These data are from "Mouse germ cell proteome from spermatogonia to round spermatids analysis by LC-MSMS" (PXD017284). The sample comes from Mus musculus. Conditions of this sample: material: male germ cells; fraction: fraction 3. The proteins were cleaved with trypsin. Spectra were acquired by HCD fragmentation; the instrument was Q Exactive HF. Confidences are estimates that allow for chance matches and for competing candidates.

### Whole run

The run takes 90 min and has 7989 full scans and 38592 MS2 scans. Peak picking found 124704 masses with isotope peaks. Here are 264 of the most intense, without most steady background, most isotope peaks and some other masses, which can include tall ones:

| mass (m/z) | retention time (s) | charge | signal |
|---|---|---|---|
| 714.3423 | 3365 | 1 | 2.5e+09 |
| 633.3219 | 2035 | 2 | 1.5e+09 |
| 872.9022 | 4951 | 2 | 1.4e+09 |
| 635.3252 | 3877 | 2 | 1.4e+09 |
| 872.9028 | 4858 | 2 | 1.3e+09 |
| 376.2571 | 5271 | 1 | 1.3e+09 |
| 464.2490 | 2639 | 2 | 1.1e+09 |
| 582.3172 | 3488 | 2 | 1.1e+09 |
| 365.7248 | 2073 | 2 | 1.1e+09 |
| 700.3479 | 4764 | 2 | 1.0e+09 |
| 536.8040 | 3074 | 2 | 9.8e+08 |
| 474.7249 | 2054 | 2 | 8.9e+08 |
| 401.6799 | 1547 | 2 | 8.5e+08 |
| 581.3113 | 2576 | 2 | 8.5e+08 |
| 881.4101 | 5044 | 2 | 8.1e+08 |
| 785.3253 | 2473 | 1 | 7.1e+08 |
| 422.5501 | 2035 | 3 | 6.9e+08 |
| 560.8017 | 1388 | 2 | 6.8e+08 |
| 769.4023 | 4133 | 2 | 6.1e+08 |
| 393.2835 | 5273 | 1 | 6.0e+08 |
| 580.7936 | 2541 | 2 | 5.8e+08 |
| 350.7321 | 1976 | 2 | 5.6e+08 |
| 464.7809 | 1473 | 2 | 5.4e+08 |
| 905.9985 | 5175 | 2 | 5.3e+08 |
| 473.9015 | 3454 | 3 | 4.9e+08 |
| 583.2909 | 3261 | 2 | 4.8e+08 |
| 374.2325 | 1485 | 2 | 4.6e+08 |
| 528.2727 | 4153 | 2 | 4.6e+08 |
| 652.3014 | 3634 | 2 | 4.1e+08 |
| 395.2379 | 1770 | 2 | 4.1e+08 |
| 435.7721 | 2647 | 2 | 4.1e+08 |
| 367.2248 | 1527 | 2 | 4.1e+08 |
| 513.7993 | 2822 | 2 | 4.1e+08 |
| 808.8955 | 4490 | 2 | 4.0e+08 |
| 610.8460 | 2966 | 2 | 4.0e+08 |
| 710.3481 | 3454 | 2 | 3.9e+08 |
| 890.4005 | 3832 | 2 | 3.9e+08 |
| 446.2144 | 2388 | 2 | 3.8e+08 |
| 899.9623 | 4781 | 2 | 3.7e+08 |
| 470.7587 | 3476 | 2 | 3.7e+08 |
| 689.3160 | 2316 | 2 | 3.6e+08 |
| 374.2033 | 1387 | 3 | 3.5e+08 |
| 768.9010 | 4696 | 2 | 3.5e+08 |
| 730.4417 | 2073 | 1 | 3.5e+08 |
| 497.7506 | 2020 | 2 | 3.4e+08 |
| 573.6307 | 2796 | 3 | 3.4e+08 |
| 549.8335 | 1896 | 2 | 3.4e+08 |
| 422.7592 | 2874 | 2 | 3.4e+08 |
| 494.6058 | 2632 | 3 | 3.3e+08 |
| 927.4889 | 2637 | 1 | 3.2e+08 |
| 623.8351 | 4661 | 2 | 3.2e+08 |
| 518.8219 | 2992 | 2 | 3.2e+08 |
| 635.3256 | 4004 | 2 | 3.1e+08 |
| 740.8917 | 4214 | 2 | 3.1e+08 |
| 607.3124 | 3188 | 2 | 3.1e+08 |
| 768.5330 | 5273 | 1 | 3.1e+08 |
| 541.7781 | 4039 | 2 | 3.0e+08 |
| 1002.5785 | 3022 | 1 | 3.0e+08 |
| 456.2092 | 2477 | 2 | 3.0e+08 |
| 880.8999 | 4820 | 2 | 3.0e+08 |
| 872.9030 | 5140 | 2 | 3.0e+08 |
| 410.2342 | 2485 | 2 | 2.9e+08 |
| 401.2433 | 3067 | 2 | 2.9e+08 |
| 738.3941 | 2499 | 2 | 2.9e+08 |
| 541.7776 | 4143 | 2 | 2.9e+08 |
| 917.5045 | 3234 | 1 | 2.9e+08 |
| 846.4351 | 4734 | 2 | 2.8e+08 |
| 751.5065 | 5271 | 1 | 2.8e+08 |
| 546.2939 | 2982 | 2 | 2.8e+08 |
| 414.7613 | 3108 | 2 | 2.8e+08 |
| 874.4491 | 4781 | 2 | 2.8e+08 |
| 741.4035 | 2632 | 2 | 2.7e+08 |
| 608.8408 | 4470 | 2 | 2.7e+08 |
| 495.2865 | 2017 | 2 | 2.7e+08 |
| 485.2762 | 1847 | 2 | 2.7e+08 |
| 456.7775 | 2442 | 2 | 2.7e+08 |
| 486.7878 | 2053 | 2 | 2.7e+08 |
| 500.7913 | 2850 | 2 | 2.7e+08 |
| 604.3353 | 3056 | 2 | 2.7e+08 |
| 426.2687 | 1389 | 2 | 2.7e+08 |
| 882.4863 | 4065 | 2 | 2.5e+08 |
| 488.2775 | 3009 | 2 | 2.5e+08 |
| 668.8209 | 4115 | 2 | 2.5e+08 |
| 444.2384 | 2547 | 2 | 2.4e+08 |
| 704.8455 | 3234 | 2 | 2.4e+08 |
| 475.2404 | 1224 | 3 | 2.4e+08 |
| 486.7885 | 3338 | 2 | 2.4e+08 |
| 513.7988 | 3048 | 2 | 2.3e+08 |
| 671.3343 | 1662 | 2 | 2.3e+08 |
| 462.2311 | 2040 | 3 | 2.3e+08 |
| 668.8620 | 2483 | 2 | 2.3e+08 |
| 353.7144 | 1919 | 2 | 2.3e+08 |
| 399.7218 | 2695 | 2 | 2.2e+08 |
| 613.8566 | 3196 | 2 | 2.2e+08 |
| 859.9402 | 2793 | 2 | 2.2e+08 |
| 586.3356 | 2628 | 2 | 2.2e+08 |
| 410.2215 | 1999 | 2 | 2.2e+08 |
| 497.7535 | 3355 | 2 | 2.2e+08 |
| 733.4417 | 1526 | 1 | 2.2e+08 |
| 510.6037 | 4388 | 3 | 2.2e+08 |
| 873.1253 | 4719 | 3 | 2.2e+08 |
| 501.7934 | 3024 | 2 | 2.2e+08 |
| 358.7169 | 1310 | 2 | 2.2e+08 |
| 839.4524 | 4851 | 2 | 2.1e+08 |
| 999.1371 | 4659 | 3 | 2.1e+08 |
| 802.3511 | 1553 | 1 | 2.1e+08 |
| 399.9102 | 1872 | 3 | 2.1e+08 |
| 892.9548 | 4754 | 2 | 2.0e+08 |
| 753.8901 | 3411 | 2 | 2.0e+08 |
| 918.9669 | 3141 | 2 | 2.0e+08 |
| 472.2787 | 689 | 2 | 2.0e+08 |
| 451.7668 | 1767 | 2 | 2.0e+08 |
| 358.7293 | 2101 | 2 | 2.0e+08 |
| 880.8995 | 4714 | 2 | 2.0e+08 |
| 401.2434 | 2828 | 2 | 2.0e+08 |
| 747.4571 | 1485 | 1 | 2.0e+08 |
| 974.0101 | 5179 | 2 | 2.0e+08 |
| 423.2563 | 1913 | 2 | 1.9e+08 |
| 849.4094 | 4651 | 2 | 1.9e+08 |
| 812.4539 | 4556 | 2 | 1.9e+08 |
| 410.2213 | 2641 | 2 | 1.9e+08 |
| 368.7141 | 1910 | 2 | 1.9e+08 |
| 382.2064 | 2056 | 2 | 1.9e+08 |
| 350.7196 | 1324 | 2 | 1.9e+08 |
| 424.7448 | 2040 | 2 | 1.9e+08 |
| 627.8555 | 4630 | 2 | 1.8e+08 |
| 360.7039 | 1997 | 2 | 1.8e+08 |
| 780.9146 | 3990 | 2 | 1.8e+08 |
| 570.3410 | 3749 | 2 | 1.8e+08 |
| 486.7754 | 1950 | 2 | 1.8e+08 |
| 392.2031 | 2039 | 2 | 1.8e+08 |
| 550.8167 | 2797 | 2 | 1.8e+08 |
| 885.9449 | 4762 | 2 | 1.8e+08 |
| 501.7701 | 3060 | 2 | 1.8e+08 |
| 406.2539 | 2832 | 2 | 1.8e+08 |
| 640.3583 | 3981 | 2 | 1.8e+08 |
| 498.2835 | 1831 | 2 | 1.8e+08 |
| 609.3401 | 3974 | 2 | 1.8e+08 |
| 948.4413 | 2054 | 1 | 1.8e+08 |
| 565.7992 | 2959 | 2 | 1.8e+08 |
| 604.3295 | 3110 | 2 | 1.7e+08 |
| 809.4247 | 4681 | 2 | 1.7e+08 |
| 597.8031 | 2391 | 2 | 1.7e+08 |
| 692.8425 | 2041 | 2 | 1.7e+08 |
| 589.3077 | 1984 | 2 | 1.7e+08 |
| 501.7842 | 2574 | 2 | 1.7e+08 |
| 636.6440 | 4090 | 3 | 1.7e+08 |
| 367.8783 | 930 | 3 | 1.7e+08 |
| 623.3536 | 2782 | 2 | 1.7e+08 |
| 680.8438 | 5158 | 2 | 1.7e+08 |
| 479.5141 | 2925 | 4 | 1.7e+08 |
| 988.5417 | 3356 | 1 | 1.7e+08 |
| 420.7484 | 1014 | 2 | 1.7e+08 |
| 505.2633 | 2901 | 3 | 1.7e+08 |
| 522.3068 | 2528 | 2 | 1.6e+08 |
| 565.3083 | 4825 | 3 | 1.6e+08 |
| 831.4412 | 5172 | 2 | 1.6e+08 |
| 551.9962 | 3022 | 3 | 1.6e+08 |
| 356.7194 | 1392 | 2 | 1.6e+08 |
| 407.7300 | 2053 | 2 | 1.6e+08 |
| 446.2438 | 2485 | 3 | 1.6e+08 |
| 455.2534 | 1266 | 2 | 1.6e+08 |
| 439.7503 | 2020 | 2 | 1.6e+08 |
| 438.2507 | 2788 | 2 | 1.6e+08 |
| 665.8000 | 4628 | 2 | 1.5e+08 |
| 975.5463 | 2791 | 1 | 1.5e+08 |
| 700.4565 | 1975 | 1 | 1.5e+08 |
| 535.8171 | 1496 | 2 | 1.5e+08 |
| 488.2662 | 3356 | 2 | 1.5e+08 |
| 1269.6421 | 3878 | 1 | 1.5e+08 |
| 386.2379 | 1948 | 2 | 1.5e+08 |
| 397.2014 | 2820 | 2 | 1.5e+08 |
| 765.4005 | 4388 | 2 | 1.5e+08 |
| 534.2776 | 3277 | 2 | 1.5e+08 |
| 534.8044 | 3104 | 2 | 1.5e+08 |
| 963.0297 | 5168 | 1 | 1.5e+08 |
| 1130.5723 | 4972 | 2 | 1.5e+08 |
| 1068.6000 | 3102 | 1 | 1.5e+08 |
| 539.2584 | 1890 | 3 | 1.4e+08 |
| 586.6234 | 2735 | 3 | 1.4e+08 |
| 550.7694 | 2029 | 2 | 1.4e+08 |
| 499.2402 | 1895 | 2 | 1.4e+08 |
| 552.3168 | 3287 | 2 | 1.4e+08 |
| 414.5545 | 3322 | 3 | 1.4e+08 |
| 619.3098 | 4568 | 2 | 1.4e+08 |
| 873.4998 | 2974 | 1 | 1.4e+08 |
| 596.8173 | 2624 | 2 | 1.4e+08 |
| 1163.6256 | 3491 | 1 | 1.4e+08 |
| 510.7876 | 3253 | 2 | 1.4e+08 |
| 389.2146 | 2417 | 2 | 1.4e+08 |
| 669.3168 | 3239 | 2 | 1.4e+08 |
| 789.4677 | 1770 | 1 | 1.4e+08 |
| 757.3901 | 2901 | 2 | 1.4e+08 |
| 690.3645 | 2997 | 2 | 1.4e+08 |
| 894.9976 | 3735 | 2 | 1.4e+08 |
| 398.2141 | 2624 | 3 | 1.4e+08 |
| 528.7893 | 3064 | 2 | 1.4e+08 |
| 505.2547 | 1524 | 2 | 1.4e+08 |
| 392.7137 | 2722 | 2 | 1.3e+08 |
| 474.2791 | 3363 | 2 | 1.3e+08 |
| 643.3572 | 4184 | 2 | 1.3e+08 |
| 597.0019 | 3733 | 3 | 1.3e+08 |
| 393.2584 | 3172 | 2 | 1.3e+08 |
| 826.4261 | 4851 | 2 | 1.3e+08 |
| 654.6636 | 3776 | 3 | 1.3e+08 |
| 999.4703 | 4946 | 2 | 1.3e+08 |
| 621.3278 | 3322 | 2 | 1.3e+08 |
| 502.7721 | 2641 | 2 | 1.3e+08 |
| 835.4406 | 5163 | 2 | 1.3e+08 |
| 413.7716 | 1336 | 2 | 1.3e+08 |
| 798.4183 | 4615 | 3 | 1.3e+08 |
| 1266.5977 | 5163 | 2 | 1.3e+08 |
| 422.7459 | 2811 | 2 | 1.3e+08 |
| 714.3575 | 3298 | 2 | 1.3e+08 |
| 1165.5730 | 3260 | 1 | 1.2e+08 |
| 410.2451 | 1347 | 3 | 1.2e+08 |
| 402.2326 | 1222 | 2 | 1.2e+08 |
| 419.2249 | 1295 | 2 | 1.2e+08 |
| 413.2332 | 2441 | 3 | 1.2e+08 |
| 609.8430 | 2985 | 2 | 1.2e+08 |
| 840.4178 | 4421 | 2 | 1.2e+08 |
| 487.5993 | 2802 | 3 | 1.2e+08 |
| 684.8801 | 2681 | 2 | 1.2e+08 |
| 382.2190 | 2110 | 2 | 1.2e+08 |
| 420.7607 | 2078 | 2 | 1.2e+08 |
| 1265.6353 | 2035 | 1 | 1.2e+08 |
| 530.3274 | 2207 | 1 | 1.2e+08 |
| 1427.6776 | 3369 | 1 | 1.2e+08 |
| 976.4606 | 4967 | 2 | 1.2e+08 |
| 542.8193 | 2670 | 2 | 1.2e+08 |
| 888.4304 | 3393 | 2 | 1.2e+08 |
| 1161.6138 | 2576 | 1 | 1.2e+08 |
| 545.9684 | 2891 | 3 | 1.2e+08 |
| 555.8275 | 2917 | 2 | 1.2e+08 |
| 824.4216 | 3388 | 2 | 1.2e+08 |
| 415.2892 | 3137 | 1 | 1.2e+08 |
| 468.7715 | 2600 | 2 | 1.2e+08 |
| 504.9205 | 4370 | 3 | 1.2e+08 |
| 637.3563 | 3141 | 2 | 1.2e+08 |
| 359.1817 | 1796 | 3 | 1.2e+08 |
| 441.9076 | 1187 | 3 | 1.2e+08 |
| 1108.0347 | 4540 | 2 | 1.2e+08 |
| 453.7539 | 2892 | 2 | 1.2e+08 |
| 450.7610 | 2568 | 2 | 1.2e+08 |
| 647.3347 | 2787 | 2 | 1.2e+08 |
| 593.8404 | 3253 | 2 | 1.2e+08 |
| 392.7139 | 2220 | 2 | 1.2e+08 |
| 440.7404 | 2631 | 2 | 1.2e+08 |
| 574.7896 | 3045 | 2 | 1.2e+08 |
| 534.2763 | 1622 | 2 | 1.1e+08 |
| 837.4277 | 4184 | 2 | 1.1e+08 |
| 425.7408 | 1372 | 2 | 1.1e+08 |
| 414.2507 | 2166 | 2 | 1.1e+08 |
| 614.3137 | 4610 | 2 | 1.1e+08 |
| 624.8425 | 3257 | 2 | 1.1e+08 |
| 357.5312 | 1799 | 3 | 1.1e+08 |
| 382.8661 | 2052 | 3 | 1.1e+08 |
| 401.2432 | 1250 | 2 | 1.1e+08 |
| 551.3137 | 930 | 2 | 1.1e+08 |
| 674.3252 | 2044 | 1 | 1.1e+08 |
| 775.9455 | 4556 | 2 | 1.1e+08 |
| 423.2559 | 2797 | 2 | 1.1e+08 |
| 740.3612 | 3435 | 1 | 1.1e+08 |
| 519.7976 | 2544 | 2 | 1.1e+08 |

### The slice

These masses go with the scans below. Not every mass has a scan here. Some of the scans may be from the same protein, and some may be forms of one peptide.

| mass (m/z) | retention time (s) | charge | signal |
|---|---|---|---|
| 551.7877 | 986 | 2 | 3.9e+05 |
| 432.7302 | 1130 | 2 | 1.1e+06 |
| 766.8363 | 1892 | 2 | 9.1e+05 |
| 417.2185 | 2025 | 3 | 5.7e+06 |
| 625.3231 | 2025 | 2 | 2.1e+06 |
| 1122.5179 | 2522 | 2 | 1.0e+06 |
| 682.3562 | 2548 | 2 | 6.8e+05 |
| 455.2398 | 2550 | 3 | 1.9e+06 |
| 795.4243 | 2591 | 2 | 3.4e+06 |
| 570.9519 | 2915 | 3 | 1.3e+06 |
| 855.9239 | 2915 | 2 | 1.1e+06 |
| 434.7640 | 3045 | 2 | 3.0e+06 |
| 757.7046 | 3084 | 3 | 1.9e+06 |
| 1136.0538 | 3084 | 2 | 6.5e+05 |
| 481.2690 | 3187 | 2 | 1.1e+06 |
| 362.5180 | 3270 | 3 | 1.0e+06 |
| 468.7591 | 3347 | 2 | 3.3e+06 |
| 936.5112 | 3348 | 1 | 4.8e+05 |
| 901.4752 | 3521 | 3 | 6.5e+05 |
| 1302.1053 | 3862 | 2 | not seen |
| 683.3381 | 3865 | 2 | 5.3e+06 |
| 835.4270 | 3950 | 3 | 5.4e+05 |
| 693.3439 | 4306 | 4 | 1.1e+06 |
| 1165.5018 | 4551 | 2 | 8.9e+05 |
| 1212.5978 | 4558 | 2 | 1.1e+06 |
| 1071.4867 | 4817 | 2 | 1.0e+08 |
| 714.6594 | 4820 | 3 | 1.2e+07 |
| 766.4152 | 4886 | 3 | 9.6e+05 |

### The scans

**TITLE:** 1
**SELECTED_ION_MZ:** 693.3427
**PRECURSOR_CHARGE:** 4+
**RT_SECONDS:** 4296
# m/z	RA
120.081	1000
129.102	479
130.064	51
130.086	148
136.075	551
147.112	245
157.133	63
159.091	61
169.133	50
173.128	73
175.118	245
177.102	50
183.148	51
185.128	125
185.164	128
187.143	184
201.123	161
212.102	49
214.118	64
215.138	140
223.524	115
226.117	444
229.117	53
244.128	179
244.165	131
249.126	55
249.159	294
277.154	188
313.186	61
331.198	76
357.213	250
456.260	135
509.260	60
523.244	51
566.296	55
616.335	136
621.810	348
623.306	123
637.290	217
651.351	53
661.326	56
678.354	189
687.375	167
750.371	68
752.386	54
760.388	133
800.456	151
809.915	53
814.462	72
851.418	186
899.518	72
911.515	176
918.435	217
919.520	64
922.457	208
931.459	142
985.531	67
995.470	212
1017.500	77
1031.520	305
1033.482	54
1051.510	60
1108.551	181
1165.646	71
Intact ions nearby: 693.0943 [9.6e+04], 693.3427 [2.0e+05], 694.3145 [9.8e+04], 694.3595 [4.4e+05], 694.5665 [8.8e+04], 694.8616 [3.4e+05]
Peak assignments:
y1: 147.112
y4: 523.244
y5: 637.290
y6: 750.371
y7: 851.418
y8: 922.457
y9: 1051.510
b9: 1017.500
b9++: 509.260
b11++: 621.810
b12++: 678.354
y1-H2O: 129.102
y1-NH3: 130.086
y2-H2O: 244.128
y9-H2O: 1033.482
internal QLA: 313.186
Imm-F: 120.081
Top hit: KHLSEHVDAPQLASGFEATINNFDK selected as M+2
Reliability: very likely, 90%
Source protein: Gamma-tubulin complex component 2 (Tubgcp2, Q921G8)

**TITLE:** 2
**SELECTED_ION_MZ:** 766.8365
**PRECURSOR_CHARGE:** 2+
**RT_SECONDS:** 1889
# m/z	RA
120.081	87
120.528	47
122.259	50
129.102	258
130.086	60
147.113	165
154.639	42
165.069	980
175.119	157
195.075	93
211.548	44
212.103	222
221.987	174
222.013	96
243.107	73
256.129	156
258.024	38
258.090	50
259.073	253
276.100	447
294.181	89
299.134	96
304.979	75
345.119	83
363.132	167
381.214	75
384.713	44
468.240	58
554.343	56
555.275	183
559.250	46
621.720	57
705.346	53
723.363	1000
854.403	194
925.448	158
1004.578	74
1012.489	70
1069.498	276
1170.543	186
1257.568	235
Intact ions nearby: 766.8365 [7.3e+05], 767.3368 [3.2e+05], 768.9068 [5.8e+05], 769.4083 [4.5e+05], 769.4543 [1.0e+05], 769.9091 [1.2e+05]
Peak assignments:
y1: 147.113
y2: 294.181
y3: 381.214
y4: 468.240
y5: 555.275
y7: 723.363
y8: 854.403
y9: 925.448
y10: 1012.489
y11: 1069.498
y12: 1170.543
y13: 1257.568
b2: 276.100
b3: 363.132
y1-H2O: 129.102
y1-NH3: 130.086
y7-H2O: 705.346
b2-CH4SO: 212.103
b2-H2O: 258.090
b2-NH3: 259.073
b3-CH4SO: 299.134
b3-H2O: 345.119
internal PAS: 256.129
Imm-F: 120.081
Top hit: M(+15.99)QSTGSAMPASSSFK
Reliability: near certain, 99%
Source protein: Centrosomal protein of 170 kDa (Cep170, Q6A065)

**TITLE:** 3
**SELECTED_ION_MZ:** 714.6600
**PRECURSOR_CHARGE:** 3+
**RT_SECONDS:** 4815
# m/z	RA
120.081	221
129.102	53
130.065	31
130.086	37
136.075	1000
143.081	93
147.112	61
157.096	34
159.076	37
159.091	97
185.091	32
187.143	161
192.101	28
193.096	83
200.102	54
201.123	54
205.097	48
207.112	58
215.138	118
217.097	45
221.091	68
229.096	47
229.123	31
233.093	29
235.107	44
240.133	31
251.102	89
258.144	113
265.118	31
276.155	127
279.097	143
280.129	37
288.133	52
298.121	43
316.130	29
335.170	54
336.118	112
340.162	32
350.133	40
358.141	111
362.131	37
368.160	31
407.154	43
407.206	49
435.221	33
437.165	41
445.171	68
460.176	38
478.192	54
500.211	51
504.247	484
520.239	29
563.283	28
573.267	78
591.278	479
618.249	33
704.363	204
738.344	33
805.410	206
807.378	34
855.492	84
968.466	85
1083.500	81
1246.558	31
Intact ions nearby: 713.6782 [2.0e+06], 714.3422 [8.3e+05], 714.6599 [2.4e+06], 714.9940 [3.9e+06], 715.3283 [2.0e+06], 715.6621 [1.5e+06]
Peak assignments:
y1: 147.112
y2: 276.155
y4: 504.247
y6: 704.363
y7: 805.410
y8: 968.466
y9: 1083.500
y10: 1246.558
b2: 143.081
b3: 200.102
b5: 478.192
b6: 591.278
b7: 738.344
y1-H2O: 129.102
y1-NH3: 130.086
y2-H2O: 258.144
b6-H2O: 573.267
a6: 563.283
internal SP-CO: 157.096
internal SA: 159.076
internal SP: 185.091
internal TI-CO: 187.143
internal GY-CO: 193.096
internal IS: 201.123
internal FS-CO: 207.112
internal TI: 215.138
internal FS-H2O: 217.097
internal GY: 221.091
internal FS: 235.107
internal YD-CO: 251.102
internal YT: 265.118
internal YD: 279.097
internal SPM-H2O: 298.121
internal SPM: 316.130
internal GYD: 336.118
internal AYD: 350.133
internal PME: 358.141
internal AGYD: 407.154
internal SAYD: 437.165
internal SPME: 445.171
Imm-F: 120.081
Imm-Y: 136.075
Top hit: AAGYDLFSAYDYTISPMEK
Reliability: near certain, 99%
Source protein: Deoxyuridine 5'-triphosphate nucleotidohydrolase (Dut, Q9CQ43)

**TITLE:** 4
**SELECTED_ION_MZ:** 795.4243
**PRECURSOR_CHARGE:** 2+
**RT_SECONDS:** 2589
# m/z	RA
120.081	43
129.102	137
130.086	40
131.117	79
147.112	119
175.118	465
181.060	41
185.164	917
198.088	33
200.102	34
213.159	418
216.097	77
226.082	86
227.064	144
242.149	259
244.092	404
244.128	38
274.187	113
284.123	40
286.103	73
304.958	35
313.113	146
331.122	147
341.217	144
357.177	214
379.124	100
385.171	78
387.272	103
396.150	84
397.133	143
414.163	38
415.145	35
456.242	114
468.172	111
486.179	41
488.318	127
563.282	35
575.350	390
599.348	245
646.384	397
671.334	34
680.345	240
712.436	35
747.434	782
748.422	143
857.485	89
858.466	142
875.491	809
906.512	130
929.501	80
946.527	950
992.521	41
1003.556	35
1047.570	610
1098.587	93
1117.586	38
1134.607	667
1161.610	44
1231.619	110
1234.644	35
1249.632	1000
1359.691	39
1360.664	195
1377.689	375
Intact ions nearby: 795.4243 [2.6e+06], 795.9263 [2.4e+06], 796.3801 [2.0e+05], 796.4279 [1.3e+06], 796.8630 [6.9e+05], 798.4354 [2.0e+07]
Peak assignments:
y1: 175.118
y2: 274.187
y3: 387.272
y4: 488.318
y5: 575.350
y6: 646.384
y7: 747.434
y8: 875.491
y9: 946.527
y10: 1047.570
y11: 1134.607
y12: 1249.632
y13: 1377.689
b2: 213.159
b3: 341.217
b4: 456.242
y8-H2O: 857.485
y8-NH3: 858.466
y9-NH3: 929.501
y11-NH3: 1117.586
y12-H2O: 1231.619
y13-H2O: 1359.691
y13-NH3: 1360.664
y13-H2O++: 680.345
a2: 185.164
internal AQ: 200.102
internal QD-CO: 216.097
internal LQ: 242.149
internal QD: 244.092
internal QDS-H2O: 313.113
internal QDS: 331.122
internal LQD: 357.177
Top hit: VLQDSTAQTASTLVR
Reliability: near certain, 99%
Source protein: Holliday junction recognition protein (Hjurp, Q6PG16)
Looks chimeric with: VGSLDNVGHLPAGGAVK, 2+, precursor 795.93. Ions: y1 147.112, b3 244.128, y7 599.348, y8 712.436, y10 906.512, y13 1234.644

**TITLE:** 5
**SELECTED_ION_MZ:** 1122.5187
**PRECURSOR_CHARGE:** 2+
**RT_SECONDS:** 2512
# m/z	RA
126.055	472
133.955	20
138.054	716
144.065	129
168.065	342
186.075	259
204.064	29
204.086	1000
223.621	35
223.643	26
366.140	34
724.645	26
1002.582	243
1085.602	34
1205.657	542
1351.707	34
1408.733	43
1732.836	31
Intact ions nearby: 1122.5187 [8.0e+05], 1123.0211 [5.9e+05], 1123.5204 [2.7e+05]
Peak assignments: no ion series assigned
Top hit: no peptide assigned

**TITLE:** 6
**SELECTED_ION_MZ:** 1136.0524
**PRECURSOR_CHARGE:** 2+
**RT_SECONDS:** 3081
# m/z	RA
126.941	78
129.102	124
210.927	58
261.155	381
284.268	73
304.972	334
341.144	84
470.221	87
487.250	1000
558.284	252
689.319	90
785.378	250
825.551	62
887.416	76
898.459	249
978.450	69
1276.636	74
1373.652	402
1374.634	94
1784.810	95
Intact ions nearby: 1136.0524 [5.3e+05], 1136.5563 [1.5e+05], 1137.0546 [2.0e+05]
Peak assignments:
y2: 261.155
y4: 487.250
y5: 558.284
y13: 1373.652
b8: 785.378
b9: 898.459
y1-H2O: 129.102
y4-NH3: 470.221
internal PEN: 341.144
Top hit: KASPGTQDLPGIQTGMMAPENK
Reliability: very likely, 90%
Source protein: Centrosomal protein of 170 kDa (Cep170, Q6A065)

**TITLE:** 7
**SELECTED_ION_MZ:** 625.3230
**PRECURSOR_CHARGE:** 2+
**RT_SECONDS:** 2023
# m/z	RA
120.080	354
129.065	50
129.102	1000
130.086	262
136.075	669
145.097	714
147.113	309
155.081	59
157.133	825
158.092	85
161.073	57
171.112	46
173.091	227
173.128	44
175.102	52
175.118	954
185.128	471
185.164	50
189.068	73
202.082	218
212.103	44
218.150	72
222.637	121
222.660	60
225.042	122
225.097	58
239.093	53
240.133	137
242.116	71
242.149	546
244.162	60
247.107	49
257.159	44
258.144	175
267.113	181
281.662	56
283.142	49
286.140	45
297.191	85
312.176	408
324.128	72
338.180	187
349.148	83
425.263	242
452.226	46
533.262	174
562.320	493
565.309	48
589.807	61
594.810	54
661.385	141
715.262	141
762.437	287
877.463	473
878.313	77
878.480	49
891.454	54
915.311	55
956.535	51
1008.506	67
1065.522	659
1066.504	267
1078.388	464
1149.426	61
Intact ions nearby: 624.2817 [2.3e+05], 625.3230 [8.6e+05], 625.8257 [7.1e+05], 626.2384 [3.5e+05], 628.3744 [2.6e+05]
Peak assignments:
y1: 175.118
y2: 312.176
y3: 425.263
y4: 562.320
y5: 661.385
y6: 762.437
y7: 877.463
y8: 1008.506
y9: 1065.522
y9++: 533.262
y10++: 589.807
b2: 185.128
b3: 242.149
y1-NH3: 158.092
a2: 157.133
internal GM-CO: 161.073
internal LG: 171.112
internal GM: 189.068
internal TVH: 338.180
Top hit: ALGMDTVHIHR
Reliability: near certain, 99%
Source protein: 5-oxoprolinase (Oplah, Q8K010)

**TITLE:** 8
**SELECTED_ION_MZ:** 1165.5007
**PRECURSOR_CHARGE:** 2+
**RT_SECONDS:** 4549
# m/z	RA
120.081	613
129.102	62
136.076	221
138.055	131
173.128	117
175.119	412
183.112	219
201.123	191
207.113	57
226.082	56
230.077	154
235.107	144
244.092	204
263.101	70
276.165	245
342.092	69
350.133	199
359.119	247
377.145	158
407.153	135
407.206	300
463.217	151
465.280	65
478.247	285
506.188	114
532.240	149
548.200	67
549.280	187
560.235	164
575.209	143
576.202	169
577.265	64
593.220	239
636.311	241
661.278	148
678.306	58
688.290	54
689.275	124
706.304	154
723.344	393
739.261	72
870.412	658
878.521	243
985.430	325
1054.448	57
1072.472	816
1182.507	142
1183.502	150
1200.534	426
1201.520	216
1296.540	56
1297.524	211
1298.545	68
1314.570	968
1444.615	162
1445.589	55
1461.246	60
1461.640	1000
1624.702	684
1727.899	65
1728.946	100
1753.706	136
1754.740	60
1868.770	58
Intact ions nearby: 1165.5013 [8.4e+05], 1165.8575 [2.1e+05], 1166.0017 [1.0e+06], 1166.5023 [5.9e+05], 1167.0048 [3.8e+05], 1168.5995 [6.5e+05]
Peak assignments:
y1: 175.119
y2: 276.165
y3: 407.206
y4: 478.247
y5: 549.280
y6: 636.311
y7: 723.344
y8: 870.412
y9: 985.430
y10: 1072.472
y11: 1200.534
y12: 1314.570
y13: 1461.640
y14: 1624.702
b2: 201.123
b4: 463.217
b5: 577.265
b6: 706.304
y11-NH3: 1183.502
y13-NH3: 1444.615
b2-H2O: 183.112
b5-NH3: 560.235
b6-H2O: 688.290
b6-NH3: 689.275
a2: 173.128
a6: 678.306
internal SF-CO: 207.113
internal NE-H2O: 226.082
internal DN: 230.077
internal SF: 235.107
internal NE: 244.092
internal FD: 263.101
internal SFD: 350.133
internal DNE: 359.119
internal FDN: 377.145
internal NEY: 407.153
internal FDNE: 506.188
Imm-F: 120.081
Imm-Y: 136.076
Top hit: ISFDNEYFNQSDFSSAAMTR
Reliability: near certain, 99%
Source protein: Kinesin-like protein KIF1B (Kif1b, Q60575)

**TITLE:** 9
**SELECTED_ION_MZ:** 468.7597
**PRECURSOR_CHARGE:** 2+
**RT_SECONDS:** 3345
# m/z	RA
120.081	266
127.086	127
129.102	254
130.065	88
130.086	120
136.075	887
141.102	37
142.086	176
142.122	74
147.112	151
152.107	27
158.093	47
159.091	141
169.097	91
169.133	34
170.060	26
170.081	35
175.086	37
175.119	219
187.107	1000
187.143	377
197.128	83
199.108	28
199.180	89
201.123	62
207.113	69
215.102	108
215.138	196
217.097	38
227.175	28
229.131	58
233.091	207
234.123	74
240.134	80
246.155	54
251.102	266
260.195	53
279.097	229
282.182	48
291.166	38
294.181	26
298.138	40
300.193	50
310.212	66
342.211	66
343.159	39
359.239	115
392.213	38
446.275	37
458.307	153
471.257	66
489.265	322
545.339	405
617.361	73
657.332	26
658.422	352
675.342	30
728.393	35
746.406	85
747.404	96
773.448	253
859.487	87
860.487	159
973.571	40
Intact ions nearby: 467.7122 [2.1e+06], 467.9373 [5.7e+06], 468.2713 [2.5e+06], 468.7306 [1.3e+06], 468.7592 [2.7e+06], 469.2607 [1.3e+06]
Peak assignments:
y1: 175.119
y2: 246.155
y3: 359.239
y4: 458.307
y5: 545.339
y6: 658.422
y7: 773.448
b2: 279.097
y1-NH3: 158.093
y2-NH3: 229.131
y3-NH3: 342.211
a2: 251.102
internal LSV-H2O: 282.182
internal LSV: 300.193
Imm-Y: 136.075
Top hit: YDLSVLAR
Reliability: near certain, 99%
Source protein: Cation-independent mannose-6-phosphate receptor (Igf2r, Q07113)

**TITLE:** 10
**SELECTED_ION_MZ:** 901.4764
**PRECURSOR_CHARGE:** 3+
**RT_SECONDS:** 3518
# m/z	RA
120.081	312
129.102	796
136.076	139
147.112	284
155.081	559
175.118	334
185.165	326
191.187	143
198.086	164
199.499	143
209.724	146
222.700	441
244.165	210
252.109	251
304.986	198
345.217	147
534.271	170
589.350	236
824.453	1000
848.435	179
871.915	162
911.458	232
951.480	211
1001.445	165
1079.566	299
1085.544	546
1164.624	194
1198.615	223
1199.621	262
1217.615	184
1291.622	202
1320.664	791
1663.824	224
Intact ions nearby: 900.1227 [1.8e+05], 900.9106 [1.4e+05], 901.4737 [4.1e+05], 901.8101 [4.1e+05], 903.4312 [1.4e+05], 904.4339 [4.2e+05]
Peak assignments:
y1: 147.112
y2: 244.165
y8: 824.453
y11: 1079.566
y14: 1320.664
b11: 1085.544
b12: 1198.615
y1-H2O: 129.102
b11-H2O++: 534.271
b12 isotope: 1199.621
Top hit: KADTTTPTPTAILAPGSPASPPGSLEPK
Reliability: very likely, 90%
Source protein: Bromodomain-containing protein 2 (Brd2, Q7JJ13)

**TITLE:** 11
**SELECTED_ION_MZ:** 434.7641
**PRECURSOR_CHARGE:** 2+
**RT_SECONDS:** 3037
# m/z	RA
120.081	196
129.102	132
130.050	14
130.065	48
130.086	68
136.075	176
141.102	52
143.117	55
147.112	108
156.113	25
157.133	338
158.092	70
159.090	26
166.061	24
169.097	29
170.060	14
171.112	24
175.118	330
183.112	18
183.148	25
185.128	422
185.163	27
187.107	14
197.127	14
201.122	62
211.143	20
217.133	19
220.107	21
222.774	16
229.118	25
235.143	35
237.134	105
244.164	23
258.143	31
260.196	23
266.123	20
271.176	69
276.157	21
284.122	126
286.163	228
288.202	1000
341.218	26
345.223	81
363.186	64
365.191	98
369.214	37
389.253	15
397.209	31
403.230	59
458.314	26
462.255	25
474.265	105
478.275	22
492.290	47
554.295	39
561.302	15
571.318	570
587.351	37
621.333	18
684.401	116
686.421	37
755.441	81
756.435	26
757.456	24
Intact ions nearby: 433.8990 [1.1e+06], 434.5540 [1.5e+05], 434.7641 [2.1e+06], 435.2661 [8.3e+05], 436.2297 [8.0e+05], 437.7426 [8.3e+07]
Peak assignments:
y1: 175.118
y2: 288.202
y3: 403.230
y4: 474.265
y5: 571.318
y5++: 286.163
y6: 684.401
y7: 755.441
b2: 185.128
y1-NH3: 158.092
y2-NH3: 271.176
y5-NH3: 554.295
y7-H2O++: 369.214
a2: 157.133
internal PA-CO: 141.102
internal PA: 169.097
internal LP-CO: 183.148
internal DI-CO: 201.122
internal LP: 211.143
internal DI: 229.118
internal PAD: 284.122
internal LPAD: 397.209
Top hit: LALPADIR
Reliability: near certain, 99%
Source protein: N-alpha-acetyltransferase 25, NatB auxiliary subunit (Naa25, Q8BWZ3)
Looks chimeric with: KFLDGIYVSEK, 3+, precursor 433.57. Ions: y1 147.112, y2 276.157, y3 363.186, b3 389.253, y4 462.255, b5 561.302

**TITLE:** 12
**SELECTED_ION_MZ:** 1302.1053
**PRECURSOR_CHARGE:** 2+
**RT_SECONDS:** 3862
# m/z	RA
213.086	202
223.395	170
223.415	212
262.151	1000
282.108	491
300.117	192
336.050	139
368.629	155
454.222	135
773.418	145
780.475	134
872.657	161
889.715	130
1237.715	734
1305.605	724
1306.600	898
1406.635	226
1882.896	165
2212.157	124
Peak assignments:
y2: 262.151
y7: 773.418
y12: 1305.605
y13: 1406.635
b2: 213.086
b3: 300.117
b3-H2O: 282.108
y12 isotope: 1306.600
Top hit: DPSVSSFSSSTLTPSSTC(+57.02)PSLVDSR selected as M+2
Reliability: very likely, 90%
Source protein: Kinesin-like protein KIF1B (Kif1b, Q60575)

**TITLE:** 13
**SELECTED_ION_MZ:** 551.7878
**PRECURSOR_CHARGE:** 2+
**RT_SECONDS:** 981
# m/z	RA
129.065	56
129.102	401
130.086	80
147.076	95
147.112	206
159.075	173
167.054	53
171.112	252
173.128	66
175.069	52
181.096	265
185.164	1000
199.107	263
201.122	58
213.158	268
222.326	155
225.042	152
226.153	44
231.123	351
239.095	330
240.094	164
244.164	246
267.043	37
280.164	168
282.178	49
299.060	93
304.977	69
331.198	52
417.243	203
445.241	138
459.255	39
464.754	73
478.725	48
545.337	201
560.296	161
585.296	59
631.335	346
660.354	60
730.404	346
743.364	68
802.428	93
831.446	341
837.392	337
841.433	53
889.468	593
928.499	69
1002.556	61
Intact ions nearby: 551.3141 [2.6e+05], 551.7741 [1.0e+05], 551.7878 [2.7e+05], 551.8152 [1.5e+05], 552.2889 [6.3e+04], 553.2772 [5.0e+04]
Peak assignments:
y1: 147.112
y2: 244.164
y3: 331.198
y4: 459.255
y5: 560.296
y6: 631.335
y7: 730.404
y8: 831.446
y9: 928.499
y9++: 464.754
b2: 175.069
y1-H2O: 129.102
y1-NH3: 130.086
y2-H2O: 226.153
a2: 147.076
Top hit: SSPTVATQSPK
Reliability: near certain, 99%
Source protein: Probable ATP-dependent RNA helicase DDX20 (Ddx20, Q9JJY4)

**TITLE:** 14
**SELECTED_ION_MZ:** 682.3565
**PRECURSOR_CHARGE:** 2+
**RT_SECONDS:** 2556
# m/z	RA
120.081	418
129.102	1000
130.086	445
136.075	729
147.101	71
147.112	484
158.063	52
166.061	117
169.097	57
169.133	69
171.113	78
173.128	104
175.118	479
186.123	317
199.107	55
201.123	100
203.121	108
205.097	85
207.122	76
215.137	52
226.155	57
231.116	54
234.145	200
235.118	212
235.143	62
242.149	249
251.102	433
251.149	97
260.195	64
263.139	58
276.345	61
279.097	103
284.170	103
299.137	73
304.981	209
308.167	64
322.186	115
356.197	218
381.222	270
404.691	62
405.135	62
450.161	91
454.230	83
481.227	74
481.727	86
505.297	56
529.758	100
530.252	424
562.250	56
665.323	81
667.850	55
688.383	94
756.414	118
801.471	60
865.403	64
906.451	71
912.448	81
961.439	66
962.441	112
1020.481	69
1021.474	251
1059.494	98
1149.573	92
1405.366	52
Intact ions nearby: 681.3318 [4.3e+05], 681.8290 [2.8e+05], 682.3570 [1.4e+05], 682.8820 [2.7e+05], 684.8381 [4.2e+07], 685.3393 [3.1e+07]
Peak assignments:
y1: 147.112
y2: 284.170
y3: 381.222
y6: 688.383
y7: 801.471
b2: 279.097
b4: 450.161
b8: 912.448
y1-H2O: 129.102
y1-NH3: 130.086
a2: 251.102
Imm-Y: 136.075
Top hit: DYGNLLHVAPHK
Reliability: near certain, 99%
Source protein: Holliday junction recognition protein (Hjurp, Q6PG16)

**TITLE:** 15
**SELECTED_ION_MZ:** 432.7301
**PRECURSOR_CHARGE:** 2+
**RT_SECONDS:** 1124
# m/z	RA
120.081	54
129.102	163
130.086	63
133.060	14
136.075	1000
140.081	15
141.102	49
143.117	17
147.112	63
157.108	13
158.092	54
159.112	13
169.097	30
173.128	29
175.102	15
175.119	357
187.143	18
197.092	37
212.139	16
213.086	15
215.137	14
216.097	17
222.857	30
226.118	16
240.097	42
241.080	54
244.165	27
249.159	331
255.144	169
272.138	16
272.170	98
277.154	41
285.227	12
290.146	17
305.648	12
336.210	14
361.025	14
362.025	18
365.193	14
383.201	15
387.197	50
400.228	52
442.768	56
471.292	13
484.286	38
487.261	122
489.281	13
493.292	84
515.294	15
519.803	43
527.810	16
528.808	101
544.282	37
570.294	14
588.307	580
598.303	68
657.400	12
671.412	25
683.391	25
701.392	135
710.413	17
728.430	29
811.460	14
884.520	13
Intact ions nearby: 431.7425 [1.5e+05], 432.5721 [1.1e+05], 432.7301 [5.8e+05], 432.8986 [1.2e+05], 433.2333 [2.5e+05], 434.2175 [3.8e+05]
Peak assignments:
y1: 175.119
y2: 272.170
y3: 400.228
y4: 487.261
y5: 588.307
y6: 701.392
b2: 277.154
y1-H2O: 157.108
y1-NH3: 158.092
y2-NH3: 255.144
y3-NH3: 383.201
y5-H2O: 570.294
a2: 249.159
internal LT-CO: 187.143
internal LT: 215.137
internal SQ: 216.097
internal QP: 226.118
Imm-Y: 136.075
Top hit: YLTSQPR
Reliability: near certain, 99%
Source protein: Deoxynucleoside triphosphate triphosphohydrolase SAMHD1 (Samhd1, Q60710)

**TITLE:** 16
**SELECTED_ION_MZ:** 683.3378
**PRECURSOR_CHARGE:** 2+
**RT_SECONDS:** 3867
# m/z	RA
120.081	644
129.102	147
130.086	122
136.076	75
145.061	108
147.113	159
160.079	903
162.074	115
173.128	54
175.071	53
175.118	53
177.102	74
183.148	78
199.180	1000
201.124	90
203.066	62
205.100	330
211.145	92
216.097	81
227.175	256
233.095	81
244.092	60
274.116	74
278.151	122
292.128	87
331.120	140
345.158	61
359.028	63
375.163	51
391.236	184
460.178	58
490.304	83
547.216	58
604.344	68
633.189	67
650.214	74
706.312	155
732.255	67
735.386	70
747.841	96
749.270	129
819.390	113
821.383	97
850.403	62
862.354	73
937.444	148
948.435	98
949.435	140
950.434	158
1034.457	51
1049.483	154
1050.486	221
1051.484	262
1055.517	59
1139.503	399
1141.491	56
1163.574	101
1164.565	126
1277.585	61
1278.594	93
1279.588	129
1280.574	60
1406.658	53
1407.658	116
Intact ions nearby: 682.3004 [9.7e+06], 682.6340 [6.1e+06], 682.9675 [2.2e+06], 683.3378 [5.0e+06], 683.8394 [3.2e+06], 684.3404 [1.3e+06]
Peak assignments:
y1: 147.113
y2: 278.151
y3: 391.236
y4: 490.304
y5: 604.344
y6: 735.386
y8: 937.444
y10: 1139.503
b2: 227.175
y1-H2O: 129.102
y1-NH3: 130.086
y9-H2O: 1034.457
a2: 199.180
internal MNV: 345.158
Top hit: LLSDSDMNVLMK
Reliability: near certain, 99%
Source protein: Armadillo repeat-containing protein 8 (Armc8, Q9DBR3)

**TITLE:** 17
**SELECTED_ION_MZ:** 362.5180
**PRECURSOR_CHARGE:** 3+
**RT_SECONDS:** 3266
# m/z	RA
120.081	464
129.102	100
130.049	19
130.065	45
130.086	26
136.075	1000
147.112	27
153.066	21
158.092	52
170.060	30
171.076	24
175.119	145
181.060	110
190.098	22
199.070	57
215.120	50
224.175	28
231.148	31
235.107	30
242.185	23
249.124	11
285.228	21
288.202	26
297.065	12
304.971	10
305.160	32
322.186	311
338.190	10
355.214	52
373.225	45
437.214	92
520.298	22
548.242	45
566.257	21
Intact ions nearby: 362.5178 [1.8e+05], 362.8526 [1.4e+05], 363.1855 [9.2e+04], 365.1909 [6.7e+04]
Peak assignments:
y1: 175.119
y2: 322.186
y3: 437.214
y4: 566.257
b2: 242.185
b3: 373.225
b4: 520.298
y1-NH3: 158.092
y2-NH3: 305.160
y4-H2O: 548.242
b2-H2O: 224.175
b3-H2O: 355.214
Imm-F: 120.081
Top hit: KLMFEDFR
Reliability: near certain, 99%
Source protein: Prolyl 3-hydroxylase OGFOD1 (Ogfod1, Q3U0K8)

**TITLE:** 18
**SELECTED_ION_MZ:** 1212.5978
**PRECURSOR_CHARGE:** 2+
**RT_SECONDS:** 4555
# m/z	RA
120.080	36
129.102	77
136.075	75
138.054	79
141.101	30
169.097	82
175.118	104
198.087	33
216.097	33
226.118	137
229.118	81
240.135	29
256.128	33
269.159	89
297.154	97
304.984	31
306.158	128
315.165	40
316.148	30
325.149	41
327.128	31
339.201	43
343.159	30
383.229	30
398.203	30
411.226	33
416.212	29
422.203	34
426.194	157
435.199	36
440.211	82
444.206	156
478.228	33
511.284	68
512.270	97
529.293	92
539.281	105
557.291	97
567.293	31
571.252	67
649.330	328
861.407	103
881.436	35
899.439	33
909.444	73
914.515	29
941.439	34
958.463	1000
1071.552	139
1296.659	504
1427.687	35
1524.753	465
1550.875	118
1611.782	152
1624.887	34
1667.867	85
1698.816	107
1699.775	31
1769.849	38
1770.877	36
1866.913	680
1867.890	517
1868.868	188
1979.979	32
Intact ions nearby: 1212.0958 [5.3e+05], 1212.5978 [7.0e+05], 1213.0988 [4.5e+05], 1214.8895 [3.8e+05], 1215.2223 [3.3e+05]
Peak assignments:
y1: 175.118
y2: 306.158
y3: 435.199
y5: 649.330
y7: 861.407
y8: 958.463
y9: 1071.552
y11: 1296.659
y12: 1427.687
y13: 1524.753
y14: 1611.782
y15: 1698.816
y16: 1769.849
y17: 1866.913
y18: 1979.979
b3: 216.097
b4: 315.165
b5: 444.206
b6: 557.291
b10: 899.439
y8-NH3: 941.439
b3-H2O: 198.087
b4-H2O: 297.154
b5-H2O: 426.194
b6-H2O: 539.281
b10-H2O: 881.436
a5: 416.212
a6: 529.293
internal PA-CO: 141.101
internal PA: 169.097
internal PQ: 226.118
internal VE: 229.118
internal PAS: 256.128
internal SVE: 316.148
internal PQL: 339.201
internal PASS: 343.159
internal ELPA: 411.226
internal PASSP: 440.211
internal PMPQL: 567.293
internal PASSPM: 571.252
Top hit: AGSVELPASSPMPQLPPDTLEMR selected as M+1
Reliability: near certain, 99%
Source protein: Ribonuclease P protein subunit p25-like protein (Rpp25l, Q99JH1)

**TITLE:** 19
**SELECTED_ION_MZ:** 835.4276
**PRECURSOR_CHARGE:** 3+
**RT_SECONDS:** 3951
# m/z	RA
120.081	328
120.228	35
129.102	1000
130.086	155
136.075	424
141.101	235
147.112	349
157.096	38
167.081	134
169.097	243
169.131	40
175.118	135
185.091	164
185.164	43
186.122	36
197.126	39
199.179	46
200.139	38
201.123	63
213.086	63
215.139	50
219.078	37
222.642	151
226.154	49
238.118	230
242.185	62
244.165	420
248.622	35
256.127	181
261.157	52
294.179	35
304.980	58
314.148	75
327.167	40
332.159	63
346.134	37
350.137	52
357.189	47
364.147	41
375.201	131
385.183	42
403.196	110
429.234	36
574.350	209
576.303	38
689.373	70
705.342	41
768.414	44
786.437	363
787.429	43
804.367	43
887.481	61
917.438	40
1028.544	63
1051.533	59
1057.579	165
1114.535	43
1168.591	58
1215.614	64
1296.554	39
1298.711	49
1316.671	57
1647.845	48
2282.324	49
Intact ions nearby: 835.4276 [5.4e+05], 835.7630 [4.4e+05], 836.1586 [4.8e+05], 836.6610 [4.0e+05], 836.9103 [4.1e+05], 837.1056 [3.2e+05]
Peak assignments:
y1: 147.112
y6: 574.350
y7: 689.373
y8: 786.437
y9: 887.481
y11: 1057.579
y13: 1298.711
y16: 1647.845
y21++: 1051.533
y23++: 1168.591
b2: 169.097
b3: 256.127
b4: 403.196
y1-H2O: 129.102
y1-NH3: 130.086
y2-H2O: 242.185
y8-H2O: 768.414
b3-H2O: 238.118
b4-H2O: 385.183
b23-NH3++: 1114.535
a2: 141.101
a4: 375.201
internal PS-CO: 157.096
internal PS-H2O: 167.081
internal PS: 185.091
internal IT-H2O: 197.126
internal SL: 201.123
internal PN(+0.98): 213.086
internal IT: 215.139
internal PSF-H2O: 314.148
internal PSF: 332.159
Imm-F: 120.081
Top hit: APSFPAASQPHDIQGITPN(+0.98)GLGSLK
Reliability: very likely, 90%
Source protein: Probable ATP-dependent DNA helicase HFM1 (Hfm1, D3Z4R1)

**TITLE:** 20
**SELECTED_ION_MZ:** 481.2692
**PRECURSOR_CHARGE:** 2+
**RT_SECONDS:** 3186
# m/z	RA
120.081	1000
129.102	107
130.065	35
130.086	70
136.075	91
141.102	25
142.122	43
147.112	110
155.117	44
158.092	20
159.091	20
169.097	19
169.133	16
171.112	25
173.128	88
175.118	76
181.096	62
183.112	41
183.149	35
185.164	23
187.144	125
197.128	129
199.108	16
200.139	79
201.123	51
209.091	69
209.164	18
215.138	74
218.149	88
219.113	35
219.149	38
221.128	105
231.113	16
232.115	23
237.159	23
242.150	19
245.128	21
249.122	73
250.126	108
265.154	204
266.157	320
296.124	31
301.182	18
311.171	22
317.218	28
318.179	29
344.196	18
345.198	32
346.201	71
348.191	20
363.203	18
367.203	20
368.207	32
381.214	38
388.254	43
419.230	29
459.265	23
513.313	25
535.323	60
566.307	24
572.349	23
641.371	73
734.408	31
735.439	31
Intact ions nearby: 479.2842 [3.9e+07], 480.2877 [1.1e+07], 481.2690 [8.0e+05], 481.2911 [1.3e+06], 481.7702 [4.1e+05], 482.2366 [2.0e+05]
Peak assignments:
y1: 147.112
y2: 218.149
y3: 317.218
y4: 388.254
y5: 535.323
y7: 735.439
y1-H2O: 129.102
y1-NH3: 130.086
y2-H2O: 200.139
y2-NH3: 201.123
b2-H2O: 209.091
b3-H2O: 296.124
a2: 199.108
internal AVA: 242.150
internal FAV: 318.179
internal SLF: 348.191
internal SLFA: 419.230
Imm-F: 120.081
Top hit: EPSLFAVAK
Reliability: near certain, 99%
Source protein: Protein MON2 homolog (Mon2, Q80TL7)

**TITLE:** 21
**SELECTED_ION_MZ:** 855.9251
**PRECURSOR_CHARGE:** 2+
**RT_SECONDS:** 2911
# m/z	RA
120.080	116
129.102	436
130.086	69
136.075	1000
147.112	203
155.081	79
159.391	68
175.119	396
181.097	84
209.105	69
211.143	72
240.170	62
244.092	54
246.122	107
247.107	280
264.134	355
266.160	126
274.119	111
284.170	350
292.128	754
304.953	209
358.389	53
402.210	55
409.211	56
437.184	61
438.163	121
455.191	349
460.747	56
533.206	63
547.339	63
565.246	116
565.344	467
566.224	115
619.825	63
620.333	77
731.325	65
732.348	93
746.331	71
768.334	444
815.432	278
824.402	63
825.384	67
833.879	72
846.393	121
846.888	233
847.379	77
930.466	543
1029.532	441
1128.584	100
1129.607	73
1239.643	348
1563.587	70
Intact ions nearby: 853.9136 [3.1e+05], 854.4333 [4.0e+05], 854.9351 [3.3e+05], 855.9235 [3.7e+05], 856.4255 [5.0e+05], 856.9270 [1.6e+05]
Peak assignments:
y1: 147.112
y2: 284.170
y5: 565.344
y7: 815.432
y8: 930.466
y9: 1029.532
b2: 292.128
b3: 455.191
y1-H2O: 129.102
y1-NH3: 130.086
y2-H2O: 266.160
y11-NH3: 1239.643
y11-H2O++: 619.825
b2-H2O: 274.119
b3-H2O: 437.184
b3-NH3: 438.163
b4-NH3: 566.224
a2: 264.134
internal PL: 211.143
Imm-Y: 136.075
Top hit: QYYQVVN(+0.98)SYPLAHK
Reliability: near certain, 99%
Source protein: Probable ATP-dependent RNA helicase DDX20 (Ddx20, Q9JJY4)

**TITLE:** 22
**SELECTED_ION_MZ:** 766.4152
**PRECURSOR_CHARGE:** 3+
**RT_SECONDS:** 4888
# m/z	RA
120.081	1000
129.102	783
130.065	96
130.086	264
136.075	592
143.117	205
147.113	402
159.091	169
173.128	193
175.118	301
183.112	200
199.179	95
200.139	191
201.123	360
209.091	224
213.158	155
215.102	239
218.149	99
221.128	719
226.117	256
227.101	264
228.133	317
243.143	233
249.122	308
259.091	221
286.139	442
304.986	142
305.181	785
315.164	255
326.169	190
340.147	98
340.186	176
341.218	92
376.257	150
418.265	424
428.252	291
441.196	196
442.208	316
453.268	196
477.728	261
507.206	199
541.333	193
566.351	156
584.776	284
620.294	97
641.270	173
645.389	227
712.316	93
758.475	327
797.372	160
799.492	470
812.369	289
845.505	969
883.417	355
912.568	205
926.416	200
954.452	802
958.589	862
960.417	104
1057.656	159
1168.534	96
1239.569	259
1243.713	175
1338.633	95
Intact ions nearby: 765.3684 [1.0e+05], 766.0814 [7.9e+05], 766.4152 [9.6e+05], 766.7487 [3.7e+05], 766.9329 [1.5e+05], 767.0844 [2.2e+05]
Peak assignments:
y1: 147.113
y2: 218.149
y3: 305.181
y4: 418.265
y6: 645.389
y7: 758.475
y8: 845.505
y9: 958.589
y10: 1057.656
y12: 1243.713
b2: 243.143
b7: 812.369
b8: 883.417
b8++: 442.208
b9: 954.452
b9++: 477.728
b11: 1168.534
b11++: 584.776
b12: 1239.569
b12++: 620.294
b13: 1338.633
y1-H2O: 129.102
y1-NH3: 130.086
y2-H2O: 200.139
y2-NH3: 201.123
b2-NH3: 226.117
internal PE-H2O: 209.091
internal VL: 213.158
internal VD: 215.102
internal PE: 227.101
internal LN: 228.133
internal AVD: 286.139
internal SLN: 315.164
internal PEV: 326.169
internal LNI: 341.218
internal PEVD: 441.196
internal PEVDEA: 641.270
Top hit: NKPEVDEAAVDAVLSLNIISAK selected as M+1
Reliability: near certain, 99%
Source protein: Kinesin-like protein KIF1B (Kif1b, Q60575)

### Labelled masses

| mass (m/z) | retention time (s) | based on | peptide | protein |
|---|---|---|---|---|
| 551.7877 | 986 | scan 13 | SSPTVATQSPK | Ddx20 |
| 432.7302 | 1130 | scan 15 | YLTSQPR | Samhd1 |
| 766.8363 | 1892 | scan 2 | M(+15.99)QSTGSAMPASSSFK | Cep170 |
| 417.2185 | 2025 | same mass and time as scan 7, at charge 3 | ALGMDTVHIHR | Oplah |
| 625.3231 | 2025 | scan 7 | ALGMDTVHIHR | Oplah |
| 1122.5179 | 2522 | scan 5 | unlabelled | - |
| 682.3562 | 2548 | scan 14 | DYGNLLHVAPHK | Hjurp |
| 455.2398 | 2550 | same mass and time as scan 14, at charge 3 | DYGNLLHVAPHK | Hjurp |
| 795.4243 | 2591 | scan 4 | VLQDSTAQTASTLVR | Hjurp |
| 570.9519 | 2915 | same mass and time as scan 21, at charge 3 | QYYQVVN(+0.98)SYPLAHK | Ddx20 |
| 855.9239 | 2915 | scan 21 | QYYQVVN(+0.98)SYPLAHK | Ddx20 |
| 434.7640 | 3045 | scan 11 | LALPADIR | Naa25 |
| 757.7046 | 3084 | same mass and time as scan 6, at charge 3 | KASPGTQDLPGIQTGMMAPENK | Cep170 |
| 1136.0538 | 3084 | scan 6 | KASPGTQDLPGIQTGMMAPENK | Cep170 |
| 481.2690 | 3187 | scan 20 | EPSLFAVAK | Mon2 |
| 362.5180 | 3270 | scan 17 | KLMFEDFR | Ogfod1 |
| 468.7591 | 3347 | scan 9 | YDLSVLAR | Igf2r |
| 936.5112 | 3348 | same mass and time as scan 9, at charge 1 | YDLSVLAR | Igf2r |
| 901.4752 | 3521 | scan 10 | KADTTTPTPTAILAPGSPASPPGSLEPK | Brd2 |
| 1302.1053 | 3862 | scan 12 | DPSVSSFSSSTLTPSSTC(+57.02)PSLVDSR selected as M+2 | Kif1b |
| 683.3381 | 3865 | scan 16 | LLSDSDMNVLMK | Armc8 |
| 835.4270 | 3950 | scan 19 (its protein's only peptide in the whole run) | APSFPAASQPHDIQGITPN(+0.98)GLGSLK | Hfm1 (rests on one peptide) |
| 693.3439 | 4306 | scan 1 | KHLSEHVDAPQLASGFEATINNFDK selected as M+2 | Tubgcp2 |
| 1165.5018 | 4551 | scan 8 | ISFDNEYFNQSDFSSAAMTR | Kif1b |
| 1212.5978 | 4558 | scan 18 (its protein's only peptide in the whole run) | AGSVELPASSPMPQLPPDTLEMR selected as M+1 | Rpp25l (rests on one peptide) |
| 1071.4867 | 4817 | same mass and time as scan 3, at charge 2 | AAGYDLFSAYDYTISPMEK | Dut |
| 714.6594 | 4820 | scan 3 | AAGYDLFSAYDYTISPMEK | Dut |
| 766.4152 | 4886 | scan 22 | NKPEVDEAAVDAVLSLNIISAK selected as M+1 | Kif1b |

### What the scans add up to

- Scans 2 and 6: 2 peptides of Centrosomal protein of 170 kDa (Cep170, Q6A065). These scans cover residues 310-331 and 1258-1272 of its 1588 residues.
- Scans 4 and 14: 2 peptides of Holliday junction recognition protein (Hjurp, Q6PG16). These scans cover residues 324-335 and 620-634 of its 667 residues.
- Scans 8, 12 and 22: 3 peptides of Kinesin-like protein KIF1B (Kif1b, Q60575). These scans cover residues 1034-1053, 1321-1342 and 1618-1642 of its 1816 residues.
- Scans 13 and 21: 2 peptides of Probable ATP-dependent RNA helicase DDX20 (Ddx20, Q9JJY4). These scans cover residues 279-292 and 464-474 of its 825 residues.